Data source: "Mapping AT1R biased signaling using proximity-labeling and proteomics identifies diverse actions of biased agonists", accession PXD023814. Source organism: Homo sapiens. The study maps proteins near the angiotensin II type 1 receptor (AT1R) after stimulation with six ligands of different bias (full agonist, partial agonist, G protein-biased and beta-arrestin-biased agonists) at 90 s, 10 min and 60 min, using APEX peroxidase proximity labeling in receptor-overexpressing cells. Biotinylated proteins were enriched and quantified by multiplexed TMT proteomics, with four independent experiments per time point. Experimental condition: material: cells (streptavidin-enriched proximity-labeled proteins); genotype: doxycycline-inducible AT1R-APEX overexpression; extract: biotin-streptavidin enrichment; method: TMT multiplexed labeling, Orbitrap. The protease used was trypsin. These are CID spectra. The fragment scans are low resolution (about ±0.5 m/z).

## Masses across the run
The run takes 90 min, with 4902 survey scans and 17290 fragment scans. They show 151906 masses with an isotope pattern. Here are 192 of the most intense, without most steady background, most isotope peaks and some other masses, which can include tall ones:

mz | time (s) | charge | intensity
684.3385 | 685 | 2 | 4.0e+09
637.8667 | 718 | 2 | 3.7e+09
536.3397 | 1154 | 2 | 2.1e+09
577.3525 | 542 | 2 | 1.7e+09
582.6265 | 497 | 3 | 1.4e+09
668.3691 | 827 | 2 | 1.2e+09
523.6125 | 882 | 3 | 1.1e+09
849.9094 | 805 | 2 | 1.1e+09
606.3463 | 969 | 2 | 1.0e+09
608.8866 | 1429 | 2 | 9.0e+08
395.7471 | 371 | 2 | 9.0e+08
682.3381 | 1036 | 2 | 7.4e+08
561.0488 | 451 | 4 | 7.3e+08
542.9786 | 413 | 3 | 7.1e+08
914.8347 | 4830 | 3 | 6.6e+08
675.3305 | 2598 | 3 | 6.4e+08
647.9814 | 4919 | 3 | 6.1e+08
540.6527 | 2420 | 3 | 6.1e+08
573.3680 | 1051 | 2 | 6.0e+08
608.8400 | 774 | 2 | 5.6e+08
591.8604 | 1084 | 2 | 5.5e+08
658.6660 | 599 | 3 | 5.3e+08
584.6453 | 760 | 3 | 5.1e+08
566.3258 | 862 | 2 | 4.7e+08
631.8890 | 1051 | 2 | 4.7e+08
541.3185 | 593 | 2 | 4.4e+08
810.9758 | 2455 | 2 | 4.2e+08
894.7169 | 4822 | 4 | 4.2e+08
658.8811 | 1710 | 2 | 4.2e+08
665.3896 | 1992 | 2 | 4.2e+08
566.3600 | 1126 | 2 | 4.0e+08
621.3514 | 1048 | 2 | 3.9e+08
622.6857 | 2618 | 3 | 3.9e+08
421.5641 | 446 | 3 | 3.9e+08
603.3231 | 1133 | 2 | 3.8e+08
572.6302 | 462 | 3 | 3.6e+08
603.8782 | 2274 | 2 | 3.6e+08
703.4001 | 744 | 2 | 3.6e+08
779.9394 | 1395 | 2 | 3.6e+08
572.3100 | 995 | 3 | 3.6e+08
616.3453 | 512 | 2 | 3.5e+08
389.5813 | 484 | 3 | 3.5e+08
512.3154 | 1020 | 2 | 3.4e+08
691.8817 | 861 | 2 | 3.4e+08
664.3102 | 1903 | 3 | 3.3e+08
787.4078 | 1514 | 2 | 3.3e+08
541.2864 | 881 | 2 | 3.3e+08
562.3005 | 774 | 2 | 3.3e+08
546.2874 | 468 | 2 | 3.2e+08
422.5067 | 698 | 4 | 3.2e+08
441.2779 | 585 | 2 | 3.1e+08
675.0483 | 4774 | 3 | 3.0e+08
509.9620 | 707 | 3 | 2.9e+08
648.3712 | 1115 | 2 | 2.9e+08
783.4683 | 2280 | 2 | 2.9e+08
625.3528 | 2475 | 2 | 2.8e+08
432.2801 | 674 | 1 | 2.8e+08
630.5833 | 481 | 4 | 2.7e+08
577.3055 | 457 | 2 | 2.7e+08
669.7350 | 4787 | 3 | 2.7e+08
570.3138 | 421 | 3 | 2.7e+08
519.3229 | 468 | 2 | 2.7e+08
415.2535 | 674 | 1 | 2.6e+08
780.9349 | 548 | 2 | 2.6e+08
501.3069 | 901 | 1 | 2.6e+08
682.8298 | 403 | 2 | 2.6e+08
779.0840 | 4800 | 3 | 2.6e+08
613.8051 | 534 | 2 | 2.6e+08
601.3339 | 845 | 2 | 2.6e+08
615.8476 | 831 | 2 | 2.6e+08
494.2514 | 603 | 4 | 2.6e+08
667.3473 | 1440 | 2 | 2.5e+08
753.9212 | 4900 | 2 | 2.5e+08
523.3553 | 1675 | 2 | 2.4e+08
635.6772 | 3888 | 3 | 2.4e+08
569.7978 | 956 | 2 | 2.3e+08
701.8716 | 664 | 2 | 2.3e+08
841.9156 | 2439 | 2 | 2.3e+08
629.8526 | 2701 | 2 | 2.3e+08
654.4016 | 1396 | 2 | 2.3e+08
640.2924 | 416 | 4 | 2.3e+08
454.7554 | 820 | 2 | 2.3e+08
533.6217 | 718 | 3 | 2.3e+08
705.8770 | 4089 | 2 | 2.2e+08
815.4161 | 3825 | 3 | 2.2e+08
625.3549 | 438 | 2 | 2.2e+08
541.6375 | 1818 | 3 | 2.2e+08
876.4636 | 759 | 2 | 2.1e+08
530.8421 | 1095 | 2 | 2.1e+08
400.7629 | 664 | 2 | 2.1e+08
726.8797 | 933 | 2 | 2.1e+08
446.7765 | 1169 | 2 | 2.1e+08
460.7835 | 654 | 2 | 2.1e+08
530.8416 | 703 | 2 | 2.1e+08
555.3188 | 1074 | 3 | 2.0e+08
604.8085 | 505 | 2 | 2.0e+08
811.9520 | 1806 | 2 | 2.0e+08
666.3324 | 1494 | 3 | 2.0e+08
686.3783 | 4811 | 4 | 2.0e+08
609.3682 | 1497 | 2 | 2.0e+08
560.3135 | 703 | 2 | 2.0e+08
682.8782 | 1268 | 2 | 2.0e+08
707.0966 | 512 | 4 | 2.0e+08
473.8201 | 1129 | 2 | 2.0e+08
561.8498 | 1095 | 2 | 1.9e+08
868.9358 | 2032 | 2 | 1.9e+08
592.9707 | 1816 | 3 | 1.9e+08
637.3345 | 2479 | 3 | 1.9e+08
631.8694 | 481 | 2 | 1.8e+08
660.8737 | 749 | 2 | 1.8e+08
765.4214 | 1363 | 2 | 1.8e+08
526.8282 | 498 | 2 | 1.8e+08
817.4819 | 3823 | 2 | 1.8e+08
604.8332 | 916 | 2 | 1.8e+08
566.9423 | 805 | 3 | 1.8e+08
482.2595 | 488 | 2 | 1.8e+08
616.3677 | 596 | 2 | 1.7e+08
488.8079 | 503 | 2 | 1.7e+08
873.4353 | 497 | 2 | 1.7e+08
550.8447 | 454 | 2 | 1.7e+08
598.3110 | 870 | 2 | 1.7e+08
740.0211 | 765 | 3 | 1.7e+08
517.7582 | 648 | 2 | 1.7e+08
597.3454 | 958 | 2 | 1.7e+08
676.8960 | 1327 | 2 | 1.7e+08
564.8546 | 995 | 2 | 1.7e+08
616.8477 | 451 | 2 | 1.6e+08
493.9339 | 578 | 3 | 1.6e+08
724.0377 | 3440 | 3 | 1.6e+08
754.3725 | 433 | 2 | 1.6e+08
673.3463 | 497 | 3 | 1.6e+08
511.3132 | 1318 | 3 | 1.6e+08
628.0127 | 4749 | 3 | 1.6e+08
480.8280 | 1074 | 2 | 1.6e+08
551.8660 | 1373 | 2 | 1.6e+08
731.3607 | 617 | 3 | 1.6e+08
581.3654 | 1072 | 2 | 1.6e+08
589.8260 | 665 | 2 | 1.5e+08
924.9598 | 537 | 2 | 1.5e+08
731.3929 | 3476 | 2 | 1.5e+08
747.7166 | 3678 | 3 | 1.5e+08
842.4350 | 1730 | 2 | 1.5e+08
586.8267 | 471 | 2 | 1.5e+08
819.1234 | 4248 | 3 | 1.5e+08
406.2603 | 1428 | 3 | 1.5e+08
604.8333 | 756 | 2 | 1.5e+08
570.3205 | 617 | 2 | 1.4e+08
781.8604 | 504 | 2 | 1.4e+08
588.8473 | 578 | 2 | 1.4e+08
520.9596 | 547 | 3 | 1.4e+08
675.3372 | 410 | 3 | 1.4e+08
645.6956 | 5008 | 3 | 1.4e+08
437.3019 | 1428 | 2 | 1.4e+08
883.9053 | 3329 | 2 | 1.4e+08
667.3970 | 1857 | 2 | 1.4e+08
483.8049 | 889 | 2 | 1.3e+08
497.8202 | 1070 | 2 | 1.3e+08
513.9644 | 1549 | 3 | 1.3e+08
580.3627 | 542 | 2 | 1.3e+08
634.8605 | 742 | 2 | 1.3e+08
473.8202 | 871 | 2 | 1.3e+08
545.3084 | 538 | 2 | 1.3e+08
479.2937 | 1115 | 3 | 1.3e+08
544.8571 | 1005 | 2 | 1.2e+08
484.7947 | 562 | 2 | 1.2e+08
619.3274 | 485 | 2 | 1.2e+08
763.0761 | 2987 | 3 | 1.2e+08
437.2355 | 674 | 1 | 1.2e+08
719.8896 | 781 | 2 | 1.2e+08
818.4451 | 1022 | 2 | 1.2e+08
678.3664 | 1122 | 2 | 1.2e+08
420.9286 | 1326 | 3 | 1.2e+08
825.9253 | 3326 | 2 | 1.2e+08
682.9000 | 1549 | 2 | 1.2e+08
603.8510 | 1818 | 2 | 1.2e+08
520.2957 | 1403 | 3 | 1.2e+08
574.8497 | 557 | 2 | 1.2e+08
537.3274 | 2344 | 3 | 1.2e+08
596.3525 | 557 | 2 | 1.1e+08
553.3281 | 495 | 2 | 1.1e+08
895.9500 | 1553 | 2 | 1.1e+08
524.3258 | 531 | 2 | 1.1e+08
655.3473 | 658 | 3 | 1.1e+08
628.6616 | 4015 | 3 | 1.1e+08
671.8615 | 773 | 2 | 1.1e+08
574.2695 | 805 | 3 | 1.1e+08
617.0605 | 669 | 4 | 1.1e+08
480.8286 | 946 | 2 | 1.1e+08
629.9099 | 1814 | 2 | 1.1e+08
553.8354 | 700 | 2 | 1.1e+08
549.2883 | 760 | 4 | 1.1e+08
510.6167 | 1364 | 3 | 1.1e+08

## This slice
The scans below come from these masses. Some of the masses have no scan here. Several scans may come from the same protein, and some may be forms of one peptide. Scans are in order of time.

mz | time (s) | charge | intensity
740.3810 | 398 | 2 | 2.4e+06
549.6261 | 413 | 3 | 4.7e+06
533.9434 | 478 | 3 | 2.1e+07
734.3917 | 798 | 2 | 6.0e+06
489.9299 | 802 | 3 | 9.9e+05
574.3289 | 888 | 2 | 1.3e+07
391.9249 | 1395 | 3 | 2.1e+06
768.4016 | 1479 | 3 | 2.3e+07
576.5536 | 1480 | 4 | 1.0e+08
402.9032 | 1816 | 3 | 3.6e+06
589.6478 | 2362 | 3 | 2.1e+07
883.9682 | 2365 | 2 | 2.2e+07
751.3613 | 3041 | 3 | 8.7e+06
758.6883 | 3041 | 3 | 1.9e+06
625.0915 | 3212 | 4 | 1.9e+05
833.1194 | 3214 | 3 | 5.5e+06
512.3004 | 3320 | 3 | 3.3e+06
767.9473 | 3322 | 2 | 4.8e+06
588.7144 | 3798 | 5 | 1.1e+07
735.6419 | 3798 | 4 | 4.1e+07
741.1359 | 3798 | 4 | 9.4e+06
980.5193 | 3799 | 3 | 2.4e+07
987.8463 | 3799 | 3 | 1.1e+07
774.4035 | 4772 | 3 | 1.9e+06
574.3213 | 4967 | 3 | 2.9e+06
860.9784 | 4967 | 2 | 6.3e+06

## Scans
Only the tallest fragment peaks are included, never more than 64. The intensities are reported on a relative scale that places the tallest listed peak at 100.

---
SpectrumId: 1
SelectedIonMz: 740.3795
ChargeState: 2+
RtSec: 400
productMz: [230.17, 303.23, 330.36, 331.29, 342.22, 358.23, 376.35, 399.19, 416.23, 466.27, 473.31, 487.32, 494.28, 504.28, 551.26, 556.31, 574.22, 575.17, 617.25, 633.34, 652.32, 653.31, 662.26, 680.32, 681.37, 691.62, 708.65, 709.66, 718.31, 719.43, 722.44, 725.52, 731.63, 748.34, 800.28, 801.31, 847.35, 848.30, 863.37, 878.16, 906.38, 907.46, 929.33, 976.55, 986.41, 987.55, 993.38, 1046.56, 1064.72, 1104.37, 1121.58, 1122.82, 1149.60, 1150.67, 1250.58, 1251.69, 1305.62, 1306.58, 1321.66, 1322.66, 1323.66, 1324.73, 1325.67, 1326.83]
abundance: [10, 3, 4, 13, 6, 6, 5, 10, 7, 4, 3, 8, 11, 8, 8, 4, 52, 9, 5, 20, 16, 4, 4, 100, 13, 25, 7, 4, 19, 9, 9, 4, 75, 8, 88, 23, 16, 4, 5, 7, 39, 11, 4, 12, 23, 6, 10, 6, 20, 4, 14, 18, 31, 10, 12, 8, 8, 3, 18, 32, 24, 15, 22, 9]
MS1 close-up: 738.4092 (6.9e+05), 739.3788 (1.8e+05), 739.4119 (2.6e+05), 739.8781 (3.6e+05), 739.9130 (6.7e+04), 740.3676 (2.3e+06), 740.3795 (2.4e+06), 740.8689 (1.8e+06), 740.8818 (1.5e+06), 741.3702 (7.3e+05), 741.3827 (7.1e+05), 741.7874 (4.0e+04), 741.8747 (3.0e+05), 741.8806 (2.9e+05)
Annotation: y1 at 376.35; y2 at 504.28; y3 at 633.34; y4 at 748.34; y5 at 863.37; b3 at 617.25; b5 at 847.35; b6 at 976.55; a1 at 330.36; prec-H2O(2+) at 731.63; b5 13C at 848.30
Leading candidate: [+229.1629]-QMQDDEQK[+229.1629]
Assignment confidence: 0.90
Next best: none close

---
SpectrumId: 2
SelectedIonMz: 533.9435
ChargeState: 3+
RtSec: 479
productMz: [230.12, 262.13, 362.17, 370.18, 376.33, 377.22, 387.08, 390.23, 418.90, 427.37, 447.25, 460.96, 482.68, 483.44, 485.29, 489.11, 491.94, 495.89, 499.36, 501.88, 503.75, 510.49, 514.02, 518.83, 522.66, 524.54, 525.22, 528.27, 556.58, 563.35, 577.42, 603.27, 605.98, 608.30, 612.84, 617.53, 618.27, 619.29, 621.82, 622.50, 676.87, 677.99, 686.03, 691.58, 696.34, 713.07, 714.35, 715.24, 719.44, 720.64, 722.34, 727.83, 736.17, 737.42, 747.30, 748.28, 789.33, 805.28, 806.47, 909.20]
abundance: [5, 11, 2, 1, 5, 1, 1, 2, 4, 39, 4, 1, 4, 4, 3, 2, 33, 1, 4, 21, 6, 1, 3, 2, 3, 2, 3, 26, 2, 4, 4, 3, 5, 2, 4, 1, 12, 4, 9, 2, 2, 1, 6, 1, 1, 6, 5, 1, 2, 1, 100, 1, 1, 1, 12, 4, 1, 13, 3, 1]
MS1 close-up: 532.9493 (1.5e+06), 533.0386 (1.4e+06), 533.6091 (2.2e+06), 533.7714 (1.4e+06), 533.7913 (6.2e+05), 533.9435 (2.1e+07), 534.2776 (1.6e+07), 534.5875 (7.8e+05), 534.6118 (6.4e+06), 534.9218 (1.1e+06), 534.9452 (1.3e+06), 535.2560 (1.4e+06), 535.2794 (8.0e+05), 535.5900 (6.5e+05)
Annotation: no assignments
Leading candidate: unknown

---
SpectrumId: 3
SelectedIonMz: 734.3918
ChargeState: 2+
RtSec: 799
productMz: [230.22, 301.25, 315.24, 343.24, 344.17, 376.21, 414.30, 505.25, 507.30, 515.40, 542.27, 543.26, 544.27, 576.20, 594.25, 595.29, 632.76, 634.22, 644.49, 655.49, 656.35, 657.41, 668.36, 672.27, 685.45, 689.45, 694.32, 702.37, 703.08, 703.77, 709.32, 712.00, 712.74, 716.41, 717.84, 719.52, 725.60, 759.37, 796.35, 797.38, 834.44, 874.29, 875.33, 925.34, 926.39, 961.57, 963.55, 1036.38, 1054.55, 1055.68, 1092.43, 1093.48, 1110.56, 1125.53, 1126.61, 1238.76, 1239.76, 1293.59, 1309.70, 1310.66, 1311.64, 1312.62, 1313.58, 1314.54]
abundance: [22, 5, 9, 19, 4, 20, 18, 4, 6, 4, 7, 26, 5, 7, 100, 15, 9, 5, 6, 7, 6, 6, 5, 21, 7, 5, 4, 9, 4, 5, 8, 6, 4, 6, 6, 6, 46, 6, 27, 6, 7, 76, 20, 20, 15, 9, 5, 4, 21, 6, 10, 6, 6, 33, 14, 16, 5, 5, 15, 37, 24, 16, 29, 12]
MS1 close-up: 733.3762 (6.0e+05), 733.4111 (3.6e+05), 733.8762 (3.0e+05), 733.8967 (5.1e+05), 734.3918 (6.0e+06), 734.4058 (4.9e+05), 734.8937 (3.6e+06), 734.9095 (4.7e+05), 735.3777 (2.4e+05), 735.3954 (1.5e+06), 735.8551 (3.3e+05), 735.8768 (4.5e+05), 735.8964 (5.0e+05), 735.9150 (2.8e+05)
Annotation: y1 at 376.21; y2 at 507.30; y3 at 594.25; y4 at 709.32; y5 at 796.35; y6 at 925.34; y7 at 1054.55; y8 at 1125.53; b1 at 343.24; b2 at 414.30; b3 at 543.26; b4 at 672.27; b5 at 759.37; b6 at 874.29; b8 at 1092.43; y3-H2O at 576.20; y7-H2O at 1036.38; a1 at 315.24; a3 at 515.40; prec-H2O(2+) at 725.60; b3 13C at 544.27; y3 13C at 595.29; y5 13C at 797.38; b6 13C at 875.33; y7 13C at 1055.68; b8 13C at 1093.48; y8 13C at 1126.61
Leading candidate: [+229.1629]-LAEESDSMK[+229.1629]
Assignment confidence: 0.99
Next best: none close

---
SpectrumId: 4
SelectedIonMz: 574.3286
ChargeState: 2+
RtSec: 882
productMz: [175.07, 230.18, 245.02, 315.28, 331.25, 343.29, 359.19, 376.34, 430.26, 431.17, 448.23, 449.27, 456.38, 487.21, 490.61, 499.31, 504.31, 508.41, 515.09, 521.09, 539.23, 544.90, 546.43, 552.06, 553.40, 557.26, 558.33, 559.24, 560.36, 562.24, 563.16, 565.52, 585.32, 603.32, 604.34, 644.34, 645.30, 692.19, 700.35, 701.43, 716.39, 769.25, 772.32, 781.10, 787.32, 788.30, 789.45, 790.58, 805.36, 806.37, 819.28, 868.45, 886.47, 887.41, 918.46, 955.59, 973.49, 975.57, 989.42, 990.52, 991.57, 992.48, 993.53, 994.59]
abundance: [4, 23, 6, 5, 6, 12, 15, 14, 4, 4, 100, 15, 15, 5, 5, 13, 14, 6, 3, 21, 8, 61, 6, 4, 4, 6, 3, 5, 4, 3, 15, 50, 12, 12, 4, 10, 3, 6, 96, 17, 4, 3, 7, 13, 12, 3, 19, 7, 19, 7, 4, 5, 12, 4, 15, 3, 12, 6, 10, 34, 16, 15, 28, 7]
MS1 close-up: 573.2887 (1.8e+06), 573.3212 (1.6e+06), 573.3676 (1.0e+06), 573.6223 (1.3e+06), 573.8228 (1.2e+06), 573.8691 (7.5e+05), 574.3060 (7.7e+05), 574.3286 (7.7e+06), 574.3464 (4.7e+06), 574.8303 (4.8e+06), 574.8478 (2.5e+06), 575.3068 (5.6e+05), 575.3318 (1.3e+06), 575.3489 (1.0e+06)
Annotation: y1 at 175.07; y4 at 448.23; y5 at 563.16; y6 at 692.19; y7 at 805.36; b1 at 343.29; b2 at 456.38; b3 at 585.32; b4 at 700.35; b6 at 886.47; b7 at 973.49; y2-NH3 at 245.02; y4-H2O at 430.26; y4-NH3 at 431.17; b6-H2O at 868.45; b7-H2O at 955.59; a1 at 315.28; a3 at 557.26; b5 or y7-H2O at 787.32; prec-H2O(2+) at 565.52; y4 13C at 449.27; b4 13C at 701.43; y7 13C at 806.37; b6 13C at 887.41
Leading candidate: [+229.1629]-LLEDSVSR
Assignment confidence: 0.99
Next best: none close

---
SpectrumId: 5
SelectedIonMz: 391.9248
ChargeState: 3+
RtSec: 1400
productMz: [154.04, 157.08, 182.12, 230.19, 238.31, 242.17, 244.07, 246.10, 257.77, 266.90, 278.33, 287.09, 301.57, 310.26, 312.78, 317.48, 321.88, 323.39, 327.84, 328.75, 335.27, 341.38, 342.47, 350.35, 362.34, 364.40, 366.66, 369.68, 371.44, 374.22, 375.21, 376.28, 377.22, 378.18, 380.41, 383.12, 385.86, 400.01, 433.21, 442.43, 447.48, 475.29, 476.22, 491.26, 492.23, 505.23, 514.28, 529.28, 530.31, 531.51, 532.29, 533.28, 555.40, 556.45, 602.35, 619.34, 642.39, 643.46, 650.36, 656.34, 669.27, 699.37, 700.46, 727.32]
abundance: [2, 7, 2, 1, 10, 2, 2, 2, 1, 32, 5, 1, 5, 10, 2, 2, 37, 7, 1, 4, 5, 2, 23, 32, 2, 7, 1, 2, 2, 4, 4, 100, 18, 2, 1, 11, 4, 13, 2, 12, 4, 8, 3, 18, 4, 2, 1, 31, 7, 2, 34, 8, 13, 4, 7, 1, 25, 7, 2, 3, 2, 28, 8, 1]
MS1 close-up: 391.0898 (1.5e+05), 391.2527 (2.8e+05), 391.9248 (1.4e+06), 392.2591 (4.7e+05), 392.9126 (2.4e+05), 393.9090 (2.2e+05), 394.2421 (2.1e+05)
Annotation: y1 at 376.28; y2 at 475.29; y2(2+) at 238.31; y3 at 532.29; y3(2+) at 266.90; y4(2+) at 323.39; b3 at 529.28; b4 at 642.39; b4(2+) at 321.88; b5 at 699.37; b5(2+) at 350.35; b6(2+) at 400.01; y1 13C at 377.22; y2 13C at 476.22; b3 13C at 530.31; y3 13C at 533.28; b4 13C at 643.46; b5 13C at 700.46
Leading candidate: [+229.1629]-GEIIGVK[+229.1629]
Assignment confidence: 0.70
Next best: none close

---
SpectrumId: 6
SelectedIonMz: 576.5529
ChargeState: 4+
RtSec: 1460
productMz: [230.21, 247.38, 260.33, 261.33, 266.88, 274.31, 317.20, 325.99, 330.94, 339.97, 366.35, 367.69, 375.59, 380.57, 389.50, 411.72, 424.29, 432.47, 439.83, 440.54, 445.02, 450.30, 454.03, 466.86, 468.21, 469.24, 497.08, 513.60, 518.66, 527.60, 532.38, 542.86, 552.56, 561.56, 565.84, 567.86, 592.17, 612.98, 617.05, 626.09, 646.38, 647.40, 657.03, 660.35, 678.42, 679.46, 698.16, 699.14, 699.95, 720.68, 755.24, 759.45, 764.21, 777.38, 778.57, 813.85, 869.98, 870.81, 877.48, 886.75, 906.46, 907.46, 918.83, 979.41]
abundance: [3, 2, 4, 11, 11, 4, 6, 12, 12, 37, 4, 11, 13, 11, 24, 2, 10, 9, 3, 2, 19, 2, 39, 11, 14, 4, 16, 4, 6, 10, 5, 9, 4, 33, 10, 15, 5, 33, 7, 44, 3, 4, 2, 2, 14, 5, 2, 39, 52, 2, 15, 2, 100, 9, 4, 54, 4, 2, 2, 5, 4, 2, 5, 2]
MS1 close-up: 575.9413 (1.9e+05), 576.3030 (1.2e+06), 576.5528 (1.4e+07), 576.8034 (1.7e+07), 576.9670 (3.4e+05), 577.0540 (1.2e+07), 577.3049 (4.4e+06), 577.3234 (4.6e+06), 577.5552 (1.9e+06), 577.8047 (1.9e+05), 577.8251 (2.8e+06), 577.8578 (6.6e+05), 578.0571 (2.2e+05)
Annotation: y2 at 532.38; y2(2+) at 266.88; y3 at 647.40; y4(2+) at 367.69; y5(2+) at 432.47; y6(2+) at 497.08; y7(2+) at 561.56; y8(2+) at 626.09; y9(2+) at 699.14; y9(3+) at 466.86; y10(2+) at 764.21; y11(2+) at 813.85; y11(3+) at 542.86; y12(2+) at 869.98; y13(3+) at 612.98; b2 at 468.21; b4 at 678.42; b4(2+) at 339.97; b5 at 777.38; b5(2+) at 389.50; b6 at 906.46; b6(2+) at 454.03; b7(2+) at 527.60; b4-H2O at 660.35; b2 13C at 469.24; b4 13C at 679.46; b5 13C at 778.57; b6 13C at 907.46
Leading candidate: [+229.1629]-HTPLVEFEEEESDK[+229.1629]R
Assignment confidence: 0.99
Next best: none close

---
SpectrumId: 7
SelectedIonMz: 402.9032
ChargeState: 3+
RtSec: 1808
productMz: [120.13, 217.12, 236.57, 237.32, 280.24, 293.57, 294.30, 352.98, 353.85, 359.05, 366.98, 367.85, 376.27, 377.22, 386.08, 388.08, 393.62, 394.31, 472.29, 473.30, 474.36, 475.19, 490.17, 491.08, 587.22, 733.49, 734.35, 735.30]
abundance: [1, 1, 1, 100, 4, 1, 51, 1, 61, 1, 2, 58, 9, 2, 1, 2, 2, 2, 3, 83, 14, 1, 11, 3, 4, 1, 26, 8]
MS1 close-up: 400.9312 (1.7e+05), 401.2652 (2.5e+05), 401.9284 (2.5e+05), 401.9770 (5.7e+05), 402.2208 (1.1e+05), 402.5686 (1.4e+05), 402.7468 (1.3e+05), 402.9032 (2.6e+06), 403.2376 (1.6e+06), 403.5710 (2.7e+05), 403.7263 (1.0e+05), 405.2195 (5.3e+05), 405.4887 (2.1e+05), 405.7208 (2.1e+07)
Annotation: y1 at 376.27; y2 at 490.17; y4 at 734.35; y4(2+) at 367.85; b3 at 473.30; b3(2+) at 237.32; y2-H2O at 472.29; y1 13C at 377.22; b3 13C at 474.36; y2 13C at 491.08; y4 13C at 735.30
Leading candidate: [+229.1629]-GADLMNK[+229.1629]
Assignment confidence: 0.30
Next best: [+229.1629]-QDLMGGK[+229.1629] - 0.30
More than one peptide fits the precursor and some of the fragments.

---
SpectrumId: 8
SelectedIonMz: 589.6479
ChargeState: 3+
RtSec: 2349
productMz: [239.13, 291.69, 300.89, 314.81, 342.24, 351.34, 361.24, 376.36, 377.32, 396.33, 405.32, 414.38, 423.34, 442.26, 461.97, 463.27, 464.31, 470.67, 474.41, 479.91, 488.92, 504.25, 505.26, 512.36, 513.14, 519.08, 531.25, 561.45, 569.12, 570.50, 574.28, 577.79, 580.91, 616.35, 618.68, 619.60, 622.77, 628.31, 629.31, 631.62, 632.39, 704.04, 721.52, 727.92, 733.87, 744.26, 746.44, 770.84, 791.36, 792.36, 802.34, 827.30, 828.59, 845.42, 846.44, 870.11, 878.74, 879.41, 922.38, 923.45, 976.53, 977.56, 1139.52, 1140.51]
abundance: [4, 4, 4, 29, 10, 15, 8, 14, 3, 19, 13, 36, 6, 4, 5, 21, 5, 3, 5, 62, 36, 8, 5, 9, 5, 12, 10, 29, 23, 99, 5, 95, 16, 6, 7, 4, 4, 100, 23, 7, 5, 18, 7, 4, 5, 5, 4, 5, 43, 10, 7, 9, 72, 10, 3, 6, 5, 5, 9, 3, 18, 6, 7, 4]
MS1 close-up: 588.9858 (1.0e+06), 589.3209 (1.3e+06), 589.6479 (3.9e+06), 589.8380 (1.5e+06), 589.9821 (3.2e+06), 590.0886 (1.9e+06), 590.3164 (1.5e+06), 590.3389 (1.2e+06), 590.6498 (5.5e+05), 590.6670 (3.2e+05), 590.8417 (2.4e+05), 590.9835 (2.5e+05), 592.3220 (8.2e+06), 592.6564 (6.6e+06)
Annotation: y3 at 361.24; y5 at 531.25; y6 at 628.31; y6(2+) at 314.81; y7 at 791.36; y7(2+) at 396.33; y8 at 922.38; y9(2+) at 512.36; b2 at 442.26; b7 at 845.42; b7(2+) at 423.34; b8 at 976.53; b8(2+) at 488.92; b9 at 1139.52; b9(2+) at 570.50; b12(2+) at 704.04; b8-H2O(2+) at 479.91; b9-H2O(2+) at 561.45; a2 or b7-H2O(2+) at 414.38; y6 13C at 629.31; y7 13C at 792.36; b7 13C at 846.44; y8 13C at 923.45; b8 13C at 977.56; b9 13C at 1140.51
Leading candidate: [+229.1629]-VLSGGTTMYPGIADR
Assignment confidence: 0.99
Next best: none close

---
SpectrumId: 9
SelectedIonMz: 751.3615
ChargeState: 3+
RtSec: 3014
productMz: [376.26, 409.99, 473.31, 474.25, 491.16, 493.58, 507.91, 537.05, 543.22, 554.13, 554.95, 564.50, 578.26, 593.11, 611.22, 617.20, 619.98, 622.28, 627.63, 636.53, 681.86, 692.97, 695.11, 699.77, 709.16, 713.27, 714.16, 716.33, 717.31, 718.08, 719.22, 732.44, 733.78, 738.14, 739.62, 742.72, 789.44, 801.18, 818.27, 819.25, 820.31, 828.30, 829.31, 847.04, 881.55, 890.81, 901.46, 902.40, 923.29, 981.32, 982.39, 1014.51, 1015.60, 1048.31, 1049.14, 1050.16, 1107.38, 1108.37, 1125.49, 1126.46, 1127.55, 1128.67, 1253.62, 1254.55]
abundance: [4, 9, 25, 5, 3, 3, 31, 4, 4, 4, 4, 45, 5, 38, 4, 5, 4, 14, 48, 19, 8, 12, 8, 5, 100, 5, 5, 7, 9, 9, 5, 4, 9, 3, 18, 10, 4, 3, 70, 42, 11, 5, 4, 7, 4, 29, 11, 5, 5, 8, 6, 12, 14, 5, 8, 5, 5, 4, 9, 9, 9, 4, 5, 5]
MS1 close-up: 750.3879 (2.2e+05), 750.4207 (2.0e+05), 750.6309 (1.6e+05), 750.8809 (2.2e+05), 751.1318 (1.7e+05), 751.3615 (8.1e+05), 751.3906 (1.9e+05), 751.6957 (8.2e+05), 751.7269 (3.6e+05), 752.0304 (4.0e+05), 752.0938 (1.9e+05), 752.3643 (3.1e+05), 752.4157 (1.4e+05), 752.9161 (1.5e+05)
Annotation: y5 at 622.28; y7 at 818.27; y7(2+) at 409.99; y8 at 981.32; y8(2+) at 491.16; y10 at 1125.49; y11(2+) at 619.98; b6 at 901.46; b7 at 1014.51; b7(2+) at 507.91; b8 at 1127.55; b8(2+) at 564.50; b9(2+) at 593.11; b10(2+) at 636.53; b11(2+) at 718.08; b10-H2O at 1253.62; b10-H2O(2+) at 627.63; b11-H2O(2+) at 709.16; y7 13C at 819.25; b6 13C at 902.40; y8 13C at 982.39; b8 13C at 1128.67
Leading candidate: [+229.1629]-LDQEDALLGSYPVDDGC[+57.0215]R
Assignment confidence: 0.90
Next best: none close

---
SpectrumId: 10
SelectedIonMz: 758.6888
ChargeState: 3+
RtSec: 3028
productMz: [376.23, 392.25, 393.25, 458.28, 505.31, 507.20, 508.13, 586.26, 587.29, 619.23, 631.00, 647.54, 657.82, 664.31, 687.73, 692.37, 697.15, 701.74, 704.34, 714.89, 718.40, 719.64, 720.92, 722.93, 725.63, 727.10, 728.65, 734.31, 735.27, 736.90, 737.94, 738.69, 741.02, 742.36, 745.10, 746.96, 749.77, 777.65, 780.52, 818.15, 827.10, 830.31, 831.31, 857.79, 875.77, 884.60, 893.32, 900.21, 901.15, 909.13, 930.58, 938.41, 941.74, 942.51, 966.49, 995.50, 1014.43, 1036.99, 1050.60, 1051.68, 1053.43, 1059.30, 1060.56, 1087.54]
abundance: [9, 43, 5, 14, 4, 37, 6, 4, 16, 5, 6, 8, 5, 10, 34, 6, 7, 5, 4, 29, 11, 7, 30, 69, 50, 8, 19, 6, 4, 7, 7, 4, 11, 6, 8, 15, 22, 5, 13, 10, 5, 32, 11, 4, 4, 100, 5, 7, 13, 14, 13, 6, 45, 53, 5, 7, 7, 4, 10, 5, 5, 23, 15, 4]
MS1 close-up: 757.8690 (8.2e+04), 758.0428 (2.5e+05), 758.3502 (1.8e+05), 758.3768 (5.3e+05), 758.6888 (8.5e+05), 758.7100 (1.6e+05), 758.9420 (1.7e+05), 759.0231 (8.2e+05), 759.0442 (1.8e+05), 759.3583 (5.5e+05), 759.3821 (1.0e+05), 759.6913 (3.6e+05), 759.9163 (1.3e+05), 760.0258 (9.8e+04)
Annotation: no assignments
Leading candidate: unknown

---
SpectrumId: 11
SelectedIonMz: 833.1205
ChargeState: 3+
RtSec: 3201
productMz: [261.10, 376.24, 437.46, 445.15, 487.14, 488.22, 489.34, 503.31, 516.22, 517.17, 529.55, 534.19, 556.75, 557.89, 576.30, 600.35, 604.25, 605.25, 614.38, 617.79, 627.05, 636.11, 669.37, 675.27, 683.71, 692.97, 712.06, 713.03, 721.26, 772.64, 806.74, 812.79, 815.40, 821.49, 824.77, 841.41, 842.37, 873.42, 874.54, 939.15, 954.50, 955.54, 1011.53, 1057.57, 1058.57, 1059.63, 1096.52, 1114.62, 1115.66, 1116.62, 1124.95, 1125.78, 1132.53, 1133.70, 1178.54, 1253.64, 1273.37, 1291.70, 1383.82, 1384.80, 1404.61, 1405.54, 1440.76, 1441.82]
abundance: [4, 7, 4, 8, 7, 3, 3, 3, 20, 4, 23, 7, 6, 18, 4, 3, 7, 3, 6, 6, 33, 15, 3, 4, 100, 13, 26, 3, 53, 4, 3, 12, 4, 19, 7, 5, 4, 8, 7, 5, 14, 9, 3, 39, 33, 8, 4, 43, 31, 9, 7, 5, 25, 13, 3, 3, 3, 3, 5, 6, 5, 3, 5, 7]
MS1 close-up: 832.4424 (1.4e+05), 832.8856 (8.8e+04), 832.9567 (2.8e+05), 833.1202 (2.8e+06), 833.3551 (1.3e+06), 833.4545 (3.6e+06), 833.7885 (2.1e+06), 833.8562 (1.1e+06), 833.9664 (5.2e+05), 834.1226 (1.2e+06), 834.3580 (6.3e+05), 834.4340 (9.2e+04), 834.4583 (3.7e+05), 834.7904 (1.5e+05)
Annotation: y5 at 503.31; y6 at 604.25; y7 at 675.27; y9 at 873.42; y11 at 1057.57; y11(2+) at 529.55; y12 at 1114.62; y12(2+) at 557.89; y13(2+) at 614.38; b3 at 516.22; b6 at 841.41; b7 at 954.50; b8 at 1011.53; b11(2+) at 636.11; b12 at 1383.82; b13 at 1440.76; b13(2+) at 721.26; b15(2+) at 812.79; y12-H2O at 1096.52; b11-NH3 at 1253.64; b13-H2O(2+) at 712.06; b3 13C at 517.17; b7 13C at 955.54; y11 13C at 1058.57; y12 13C at 1115.66
Leading candidate: [+229.1629]-TGQPDLLGTGTLGPSPTATGTLGR
Assignment confidence: 0.99
Next best: none close

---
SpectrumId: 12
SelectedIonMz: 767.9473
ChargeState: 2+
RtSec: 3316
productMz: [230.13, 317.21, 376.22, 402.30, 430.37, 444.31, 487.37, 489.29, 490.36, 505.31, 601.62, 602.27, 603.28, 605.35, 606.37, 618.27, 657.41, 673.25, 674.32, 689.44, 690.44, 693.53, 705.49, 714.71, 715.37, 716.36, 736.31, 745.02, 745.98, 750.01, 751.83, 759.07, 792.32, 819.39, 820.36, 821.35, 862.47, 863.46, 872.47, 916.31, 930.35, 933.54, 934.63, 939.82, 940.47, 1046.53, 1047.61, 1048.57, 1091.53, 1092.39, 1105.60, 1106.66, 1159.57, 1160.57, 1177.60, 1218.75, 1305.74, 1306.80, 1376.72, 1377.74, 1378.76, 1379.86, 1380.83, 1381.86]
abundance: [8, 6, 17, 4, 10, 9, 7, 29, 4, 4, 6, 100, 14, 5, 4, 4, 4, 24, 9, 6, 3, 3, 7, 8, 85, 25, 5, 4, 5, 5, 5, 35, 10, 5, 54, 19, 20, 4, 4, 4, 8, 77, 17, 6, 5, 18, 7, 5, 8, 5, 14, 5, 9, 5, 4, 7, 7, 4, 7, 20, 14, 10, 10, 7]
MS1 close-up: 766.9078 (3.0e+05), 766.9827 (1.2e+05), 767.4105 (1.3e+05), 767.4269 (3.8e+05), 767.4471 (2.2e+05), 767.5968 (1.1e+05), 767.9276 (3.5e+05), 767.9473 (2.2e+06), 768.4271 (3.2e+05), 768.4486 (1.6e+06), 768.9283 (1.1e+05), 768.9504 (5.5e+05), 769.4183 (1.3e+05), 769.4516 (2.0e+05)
Annotation: y1 at 376.22; y2 at 489.29; y3 at 618.27; y4 at 715.37; y5 at 862.47; y6 at 933.54; y8 at 1105.60; y9 at 1218.75; b1 at 317.21; b2 at 430.37; b3 at 487.37; b4 at 602.27; b5 at 673.25; b6 at 820.36; b8 at 1046.53; b9 at 1159.57; a2 at 402.30; prec-H2O(2+) at 759.07; y2 13C at 490.36; b4 13C at 603.28; b5 13C at 674.32; y4 13C at 716.36; b6 13C at 821.35; y5 13C at 863.46; y6 13C at 934.63; b8 13C at 1047.61; y8 13C at 1106.66; b9 13C at 1160.57
Leading candidate: [+229.1629]-SLGDAFPELK[+229.1629]
Assignment confidence: 0.99
Next best: none close

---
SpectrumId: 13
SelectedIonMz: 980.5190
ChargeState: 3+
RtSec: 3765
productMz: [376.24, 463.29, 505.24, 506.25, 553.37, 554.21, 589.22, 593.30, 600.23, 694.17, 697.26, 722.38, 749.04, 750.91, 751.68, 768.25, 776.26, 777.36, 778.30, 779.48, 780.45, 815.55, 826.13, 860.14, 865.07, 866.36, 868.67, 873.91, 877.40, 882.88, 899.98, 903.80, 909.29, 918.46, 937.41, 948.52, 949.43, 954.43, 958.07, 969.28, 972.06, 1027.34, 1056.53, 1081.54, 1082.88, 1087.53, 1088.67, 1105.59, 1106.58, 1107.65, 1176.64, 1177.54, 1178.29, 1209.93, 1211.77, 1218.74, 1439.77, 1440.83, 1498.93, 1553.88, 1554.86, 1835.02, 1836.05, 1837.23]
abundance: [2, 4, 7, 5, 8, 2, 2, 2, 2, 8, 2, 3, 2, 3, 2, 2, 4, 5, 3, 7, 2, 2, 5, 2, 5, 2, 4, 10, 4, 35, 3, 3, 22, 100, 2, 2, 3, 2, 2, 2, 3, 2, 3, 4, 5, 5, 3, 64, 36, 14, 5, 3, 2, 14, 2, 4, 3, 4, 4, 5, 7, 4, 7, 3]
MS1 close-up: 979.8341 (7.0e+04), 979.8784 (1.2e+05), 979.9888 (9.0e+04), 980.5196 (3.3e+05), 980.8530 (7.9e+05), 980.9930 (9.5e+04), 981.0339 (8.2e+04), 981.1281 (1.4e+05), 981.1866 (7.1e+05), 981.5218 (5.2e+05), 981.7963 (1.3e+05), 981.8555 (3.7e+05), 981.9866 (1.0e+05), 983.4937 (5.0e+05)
Annotation: y1 at 376.24; y2 at 505.24; y6 at 877.40; y8 at 1105.59; y8(2+) at 553.37; y9 at 1176.64; y12(2+) at 722.38; y13(2+) at 750.91; b3 at 593.30; b5 at 779.48; b6 at 866.36; b8 at 1081.54; b11 at 1439.77; b13 at 1553.88; b13(2+) at 777.36; b14(2+) at 826.13; b15(2+) at 882.88; b16 at 1835.02; b16(2+) at 918.46; y8-H2O at 1087.53; b16-H2O(2+) at 909.29; b22-NH3(2+) at 1209.93; b15-H2O(2+) or b15-NH3(2+) at 873.91; b5 13C at 780.45; y8-H2O 13C at 1088.67; y8 13C at 1106.58; y9 13C at 1177.54
Leading candidate: [+229.1629]-YLSSVSSQETQGGPLAPMTGTIEK[+229.1629]
Assignment confidence: 0.99
Next best: none close

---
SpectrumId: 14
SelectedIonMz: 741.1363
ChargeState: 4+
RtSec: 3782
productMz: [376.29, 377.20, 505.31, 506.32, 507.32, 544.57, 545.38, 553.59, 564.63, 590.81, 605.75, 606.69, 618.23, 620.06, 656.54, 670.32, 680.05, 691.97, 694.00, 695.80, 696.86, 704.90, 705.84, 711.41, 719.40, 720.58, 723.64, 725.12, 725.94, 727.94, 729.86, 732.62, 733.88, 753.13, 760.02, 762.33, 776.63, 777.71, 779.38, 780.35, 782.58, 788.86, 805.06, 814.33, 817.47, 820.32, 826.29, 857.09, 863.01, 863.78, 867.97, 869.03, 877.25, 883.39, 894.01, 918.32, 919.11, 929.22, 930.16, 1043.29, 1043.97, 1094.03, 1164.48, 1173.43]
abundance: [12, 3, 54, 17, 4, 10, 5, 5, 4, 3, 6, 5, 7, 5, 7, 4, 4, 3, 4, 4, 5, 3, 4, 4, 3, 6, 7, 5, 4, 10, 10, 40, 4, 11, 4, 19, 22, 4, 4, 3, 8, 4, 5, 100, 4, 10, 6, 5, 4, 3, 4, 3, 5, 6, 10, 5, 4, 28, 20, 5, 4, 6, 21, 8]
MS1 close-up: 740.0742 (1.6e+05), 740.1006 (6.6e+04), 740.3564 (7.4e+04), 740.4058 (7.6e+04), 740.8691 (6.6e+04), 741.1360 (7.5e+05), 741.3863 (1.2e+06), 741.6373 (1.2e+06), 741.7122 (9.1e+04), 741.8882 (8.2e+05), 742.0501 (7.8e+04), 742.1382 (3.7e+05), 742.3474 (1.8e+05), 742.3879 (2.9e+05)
Annotation: no assignments
Leading candidate: unassigned

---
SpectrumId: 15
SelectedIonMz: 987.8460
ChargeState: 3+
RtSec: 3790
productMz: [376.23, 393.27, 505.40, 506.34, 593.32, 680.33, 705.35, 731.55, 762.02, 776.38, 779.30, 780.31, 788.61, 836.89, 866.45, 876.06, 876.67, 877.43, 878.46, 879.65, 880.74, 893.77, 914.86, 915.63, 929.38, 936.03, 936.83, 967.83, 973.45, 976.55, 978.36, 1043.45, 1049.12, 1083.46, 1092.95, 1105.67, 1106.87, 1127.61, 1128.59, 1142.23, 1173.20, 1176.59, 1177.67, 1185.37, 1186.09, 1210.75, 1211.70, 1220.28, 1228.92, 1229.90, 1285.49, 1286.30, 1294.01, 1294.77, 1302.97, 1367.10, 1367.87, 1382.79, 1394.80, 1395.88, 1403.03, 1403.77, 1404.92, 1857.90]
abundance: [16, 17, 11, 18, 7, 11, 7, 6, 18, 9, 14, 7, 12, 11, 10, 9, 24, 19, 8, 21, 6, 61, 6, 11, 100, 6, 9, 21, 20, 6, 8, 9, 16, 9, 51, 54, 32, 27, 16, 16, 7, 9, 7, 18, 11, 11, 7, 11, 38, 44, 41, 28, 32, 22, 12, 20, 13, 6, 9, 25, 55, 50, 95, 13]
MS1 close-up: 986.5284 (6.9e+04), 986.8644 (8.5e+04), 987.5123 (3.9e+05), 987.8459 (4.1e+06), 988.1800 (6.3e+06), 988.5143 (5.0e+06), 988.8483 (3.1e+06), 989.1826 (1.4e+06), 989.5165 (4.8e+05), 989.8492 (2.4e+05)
Annotation: no assignments
Leading candidate: unknown

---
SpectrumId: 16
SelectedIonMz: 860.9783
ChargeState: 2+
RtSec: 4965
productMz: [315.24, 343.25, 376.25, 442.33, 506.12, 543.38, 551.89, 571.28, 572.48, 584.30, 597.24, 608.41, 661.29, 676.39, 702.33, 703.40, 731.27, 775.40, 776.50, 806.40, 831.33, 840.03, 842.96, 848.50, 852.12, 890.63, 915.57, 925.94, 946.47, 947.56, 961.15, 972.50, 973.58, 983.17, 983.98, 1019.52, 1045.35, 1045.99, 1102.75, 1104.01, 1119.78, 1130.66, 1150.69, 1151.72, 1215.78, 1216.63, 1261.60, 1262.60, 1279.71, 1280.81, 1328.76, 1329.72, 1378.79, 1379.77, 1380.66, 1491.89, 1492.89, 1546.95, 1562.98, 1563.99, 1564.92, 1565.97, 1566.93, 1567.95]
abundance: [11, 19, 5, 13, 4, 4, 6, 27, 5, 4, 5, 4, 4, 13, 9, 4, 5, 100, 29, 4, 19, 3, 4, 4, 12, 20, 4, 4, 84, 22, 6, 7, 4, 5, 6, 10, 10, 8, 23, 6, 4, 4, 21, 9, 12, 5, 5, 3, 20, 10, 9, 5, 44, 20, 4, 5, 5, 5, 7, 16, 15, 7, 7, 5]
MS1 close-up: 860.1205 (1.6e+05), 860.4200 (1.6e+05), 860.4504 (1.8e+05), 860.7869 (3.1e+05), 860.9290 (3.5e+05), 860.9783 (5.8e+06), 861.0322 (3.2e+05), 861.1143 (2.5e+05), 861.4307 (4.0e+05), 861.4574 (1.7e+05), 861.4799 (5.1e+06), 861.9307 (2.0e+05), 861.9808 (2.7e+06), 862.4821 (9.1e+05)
Annotation: y4 at 506.12; y6 at 676.39; y7 at 775.40; y8 at 890.63; y9 at 1019.52; y10 at 1150.69; y11 at 1279.71; y12 at 1378.79; b1 at 343.25; b2 at 442.33; b3 at 571.28; b4 at 702.33; b5 at 831.33; b6 at 946.47; b7 at 1045.35; b8 at 1102.75; b9 at 1215.78; b10 at 1328.76; b12 at 1546.95; y3-NH3 at 376.25; y11-H2O at 1261.60; a1 at 315.24; a3 at 543.38; prec-H2O(2+) at 852.12; b3 13C at 572.48; b4 13C at 703.40; y7 13C at 776.50; b6 13C at 947.56; y10 13C at 1151.72; b9 13C at 1216.63; y11 13C at 1280.81; b10 13C at 1329.72; y12 13C at 1379.77
Leading candidate: [+229.1629]-IVEMEDVGLLFAR
Assignment confidence: 0.99
Next best: none close

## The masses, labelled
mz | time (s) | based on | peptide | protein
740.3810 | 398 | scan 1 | [+229.1629]-QMQDDEQK[+229.1629] | PALM
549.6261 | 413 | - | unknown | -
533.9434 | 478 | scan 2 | unknown | -
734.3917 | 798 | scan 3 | [+229.1629]-LAEESDSMK[+229.1629] | AS3MT
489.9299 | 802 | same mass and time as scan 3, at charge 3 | [+229.1629]-LAEESDSMK[+229.1629] | AS3MT
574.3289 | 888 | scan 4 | [+229.1629]-LLEDSVSR | PALM
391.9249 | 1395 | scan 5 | [+229.1629]-GEIIGVK[+229.1629] (uncertain) | -
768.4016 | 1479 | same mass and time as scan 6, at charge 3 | [+229.1629]-HTPLVEFEEEESDK[+229.1629]R | MCCC1
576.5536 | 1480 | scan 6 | [+229.1629]-HTPLVEFEEEESDK[+229.1629]R | MCCC1
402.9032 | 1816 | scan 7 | [+229.1629]-GADLMNK[+229.1629] (only a guess) | -
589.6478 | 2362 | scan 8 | [+229.1629]-VLSGGTTMYPGIADR | ACTG1 (or a close relative)
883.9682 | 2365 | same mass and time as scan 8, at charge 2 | [+229.1629]-VLSGGTTMYPGIADR | ACTG1 (or a close relative)
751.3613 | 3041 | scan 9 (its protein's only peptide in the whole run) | [+229.1629]-LDQEDALLGSYPVDDGC[+57.0215]R | TBCB (rests on one peptide)
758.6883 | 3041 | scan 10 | unknown | -
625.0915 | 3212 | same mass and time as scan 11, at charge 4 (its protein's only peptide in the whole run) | [+229.1629]-TGQPDLLGTGTLGPSPTATGTLGR | EVA1B (rests on one peptide)
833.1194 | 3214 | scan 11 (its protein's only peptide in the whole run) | [+229.1629]-TGQPDLLGTGTLGPSPTATGTLGR | EVA1B (rests on one peptide)
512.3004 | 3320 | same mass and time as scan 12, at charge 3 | [+229.1629]-SLGDAFPELK[+229.1629] | AARS1
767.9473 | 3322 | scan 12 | [+229.1629]-SLGDAFPELK[+229.1629] | AARS1
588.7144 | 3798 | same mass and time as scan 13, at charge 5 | [+229.1629]-YLSSVSSQETQGGPLAPMTGTIEK[+229.1629] | MCCC1
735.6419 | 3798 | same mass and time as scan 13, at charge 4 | [+229.1629]-YLSSVSSQETQGGPLAPMTGTIEK[+229.1629] | MCCC1
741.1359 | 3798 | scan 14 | unknown | -
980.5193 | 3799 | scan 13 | [+229.1629]-YLSSVSSQETQGGPLAPMTGTIEK[+229.1629] | MCCC1
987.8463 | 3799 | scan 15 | unknown | -
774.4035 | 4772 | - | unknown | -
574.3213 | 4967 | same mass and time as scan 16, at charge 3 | [+229.1629]-IVEMEDVGLLFAR | SLC1A5
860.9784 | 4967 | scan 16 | [+229.1629]-IVEMEDVGLLFAR | SLC1A5

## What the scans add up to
- Scans 1 and 4: 2 peptides of Paralemmin-1 (PALM, O75781). These scans cover residues 73-80 and 83-90 of its 387 residues.
- Scans 6 and 13: 2 peptides of Methylcrotonoyl-CoA carboxylase subunit alpha, mitochondrial (MCCC1, Q96RQ3). These scans cover residues 636-659 and 708-722 of its 725 residues.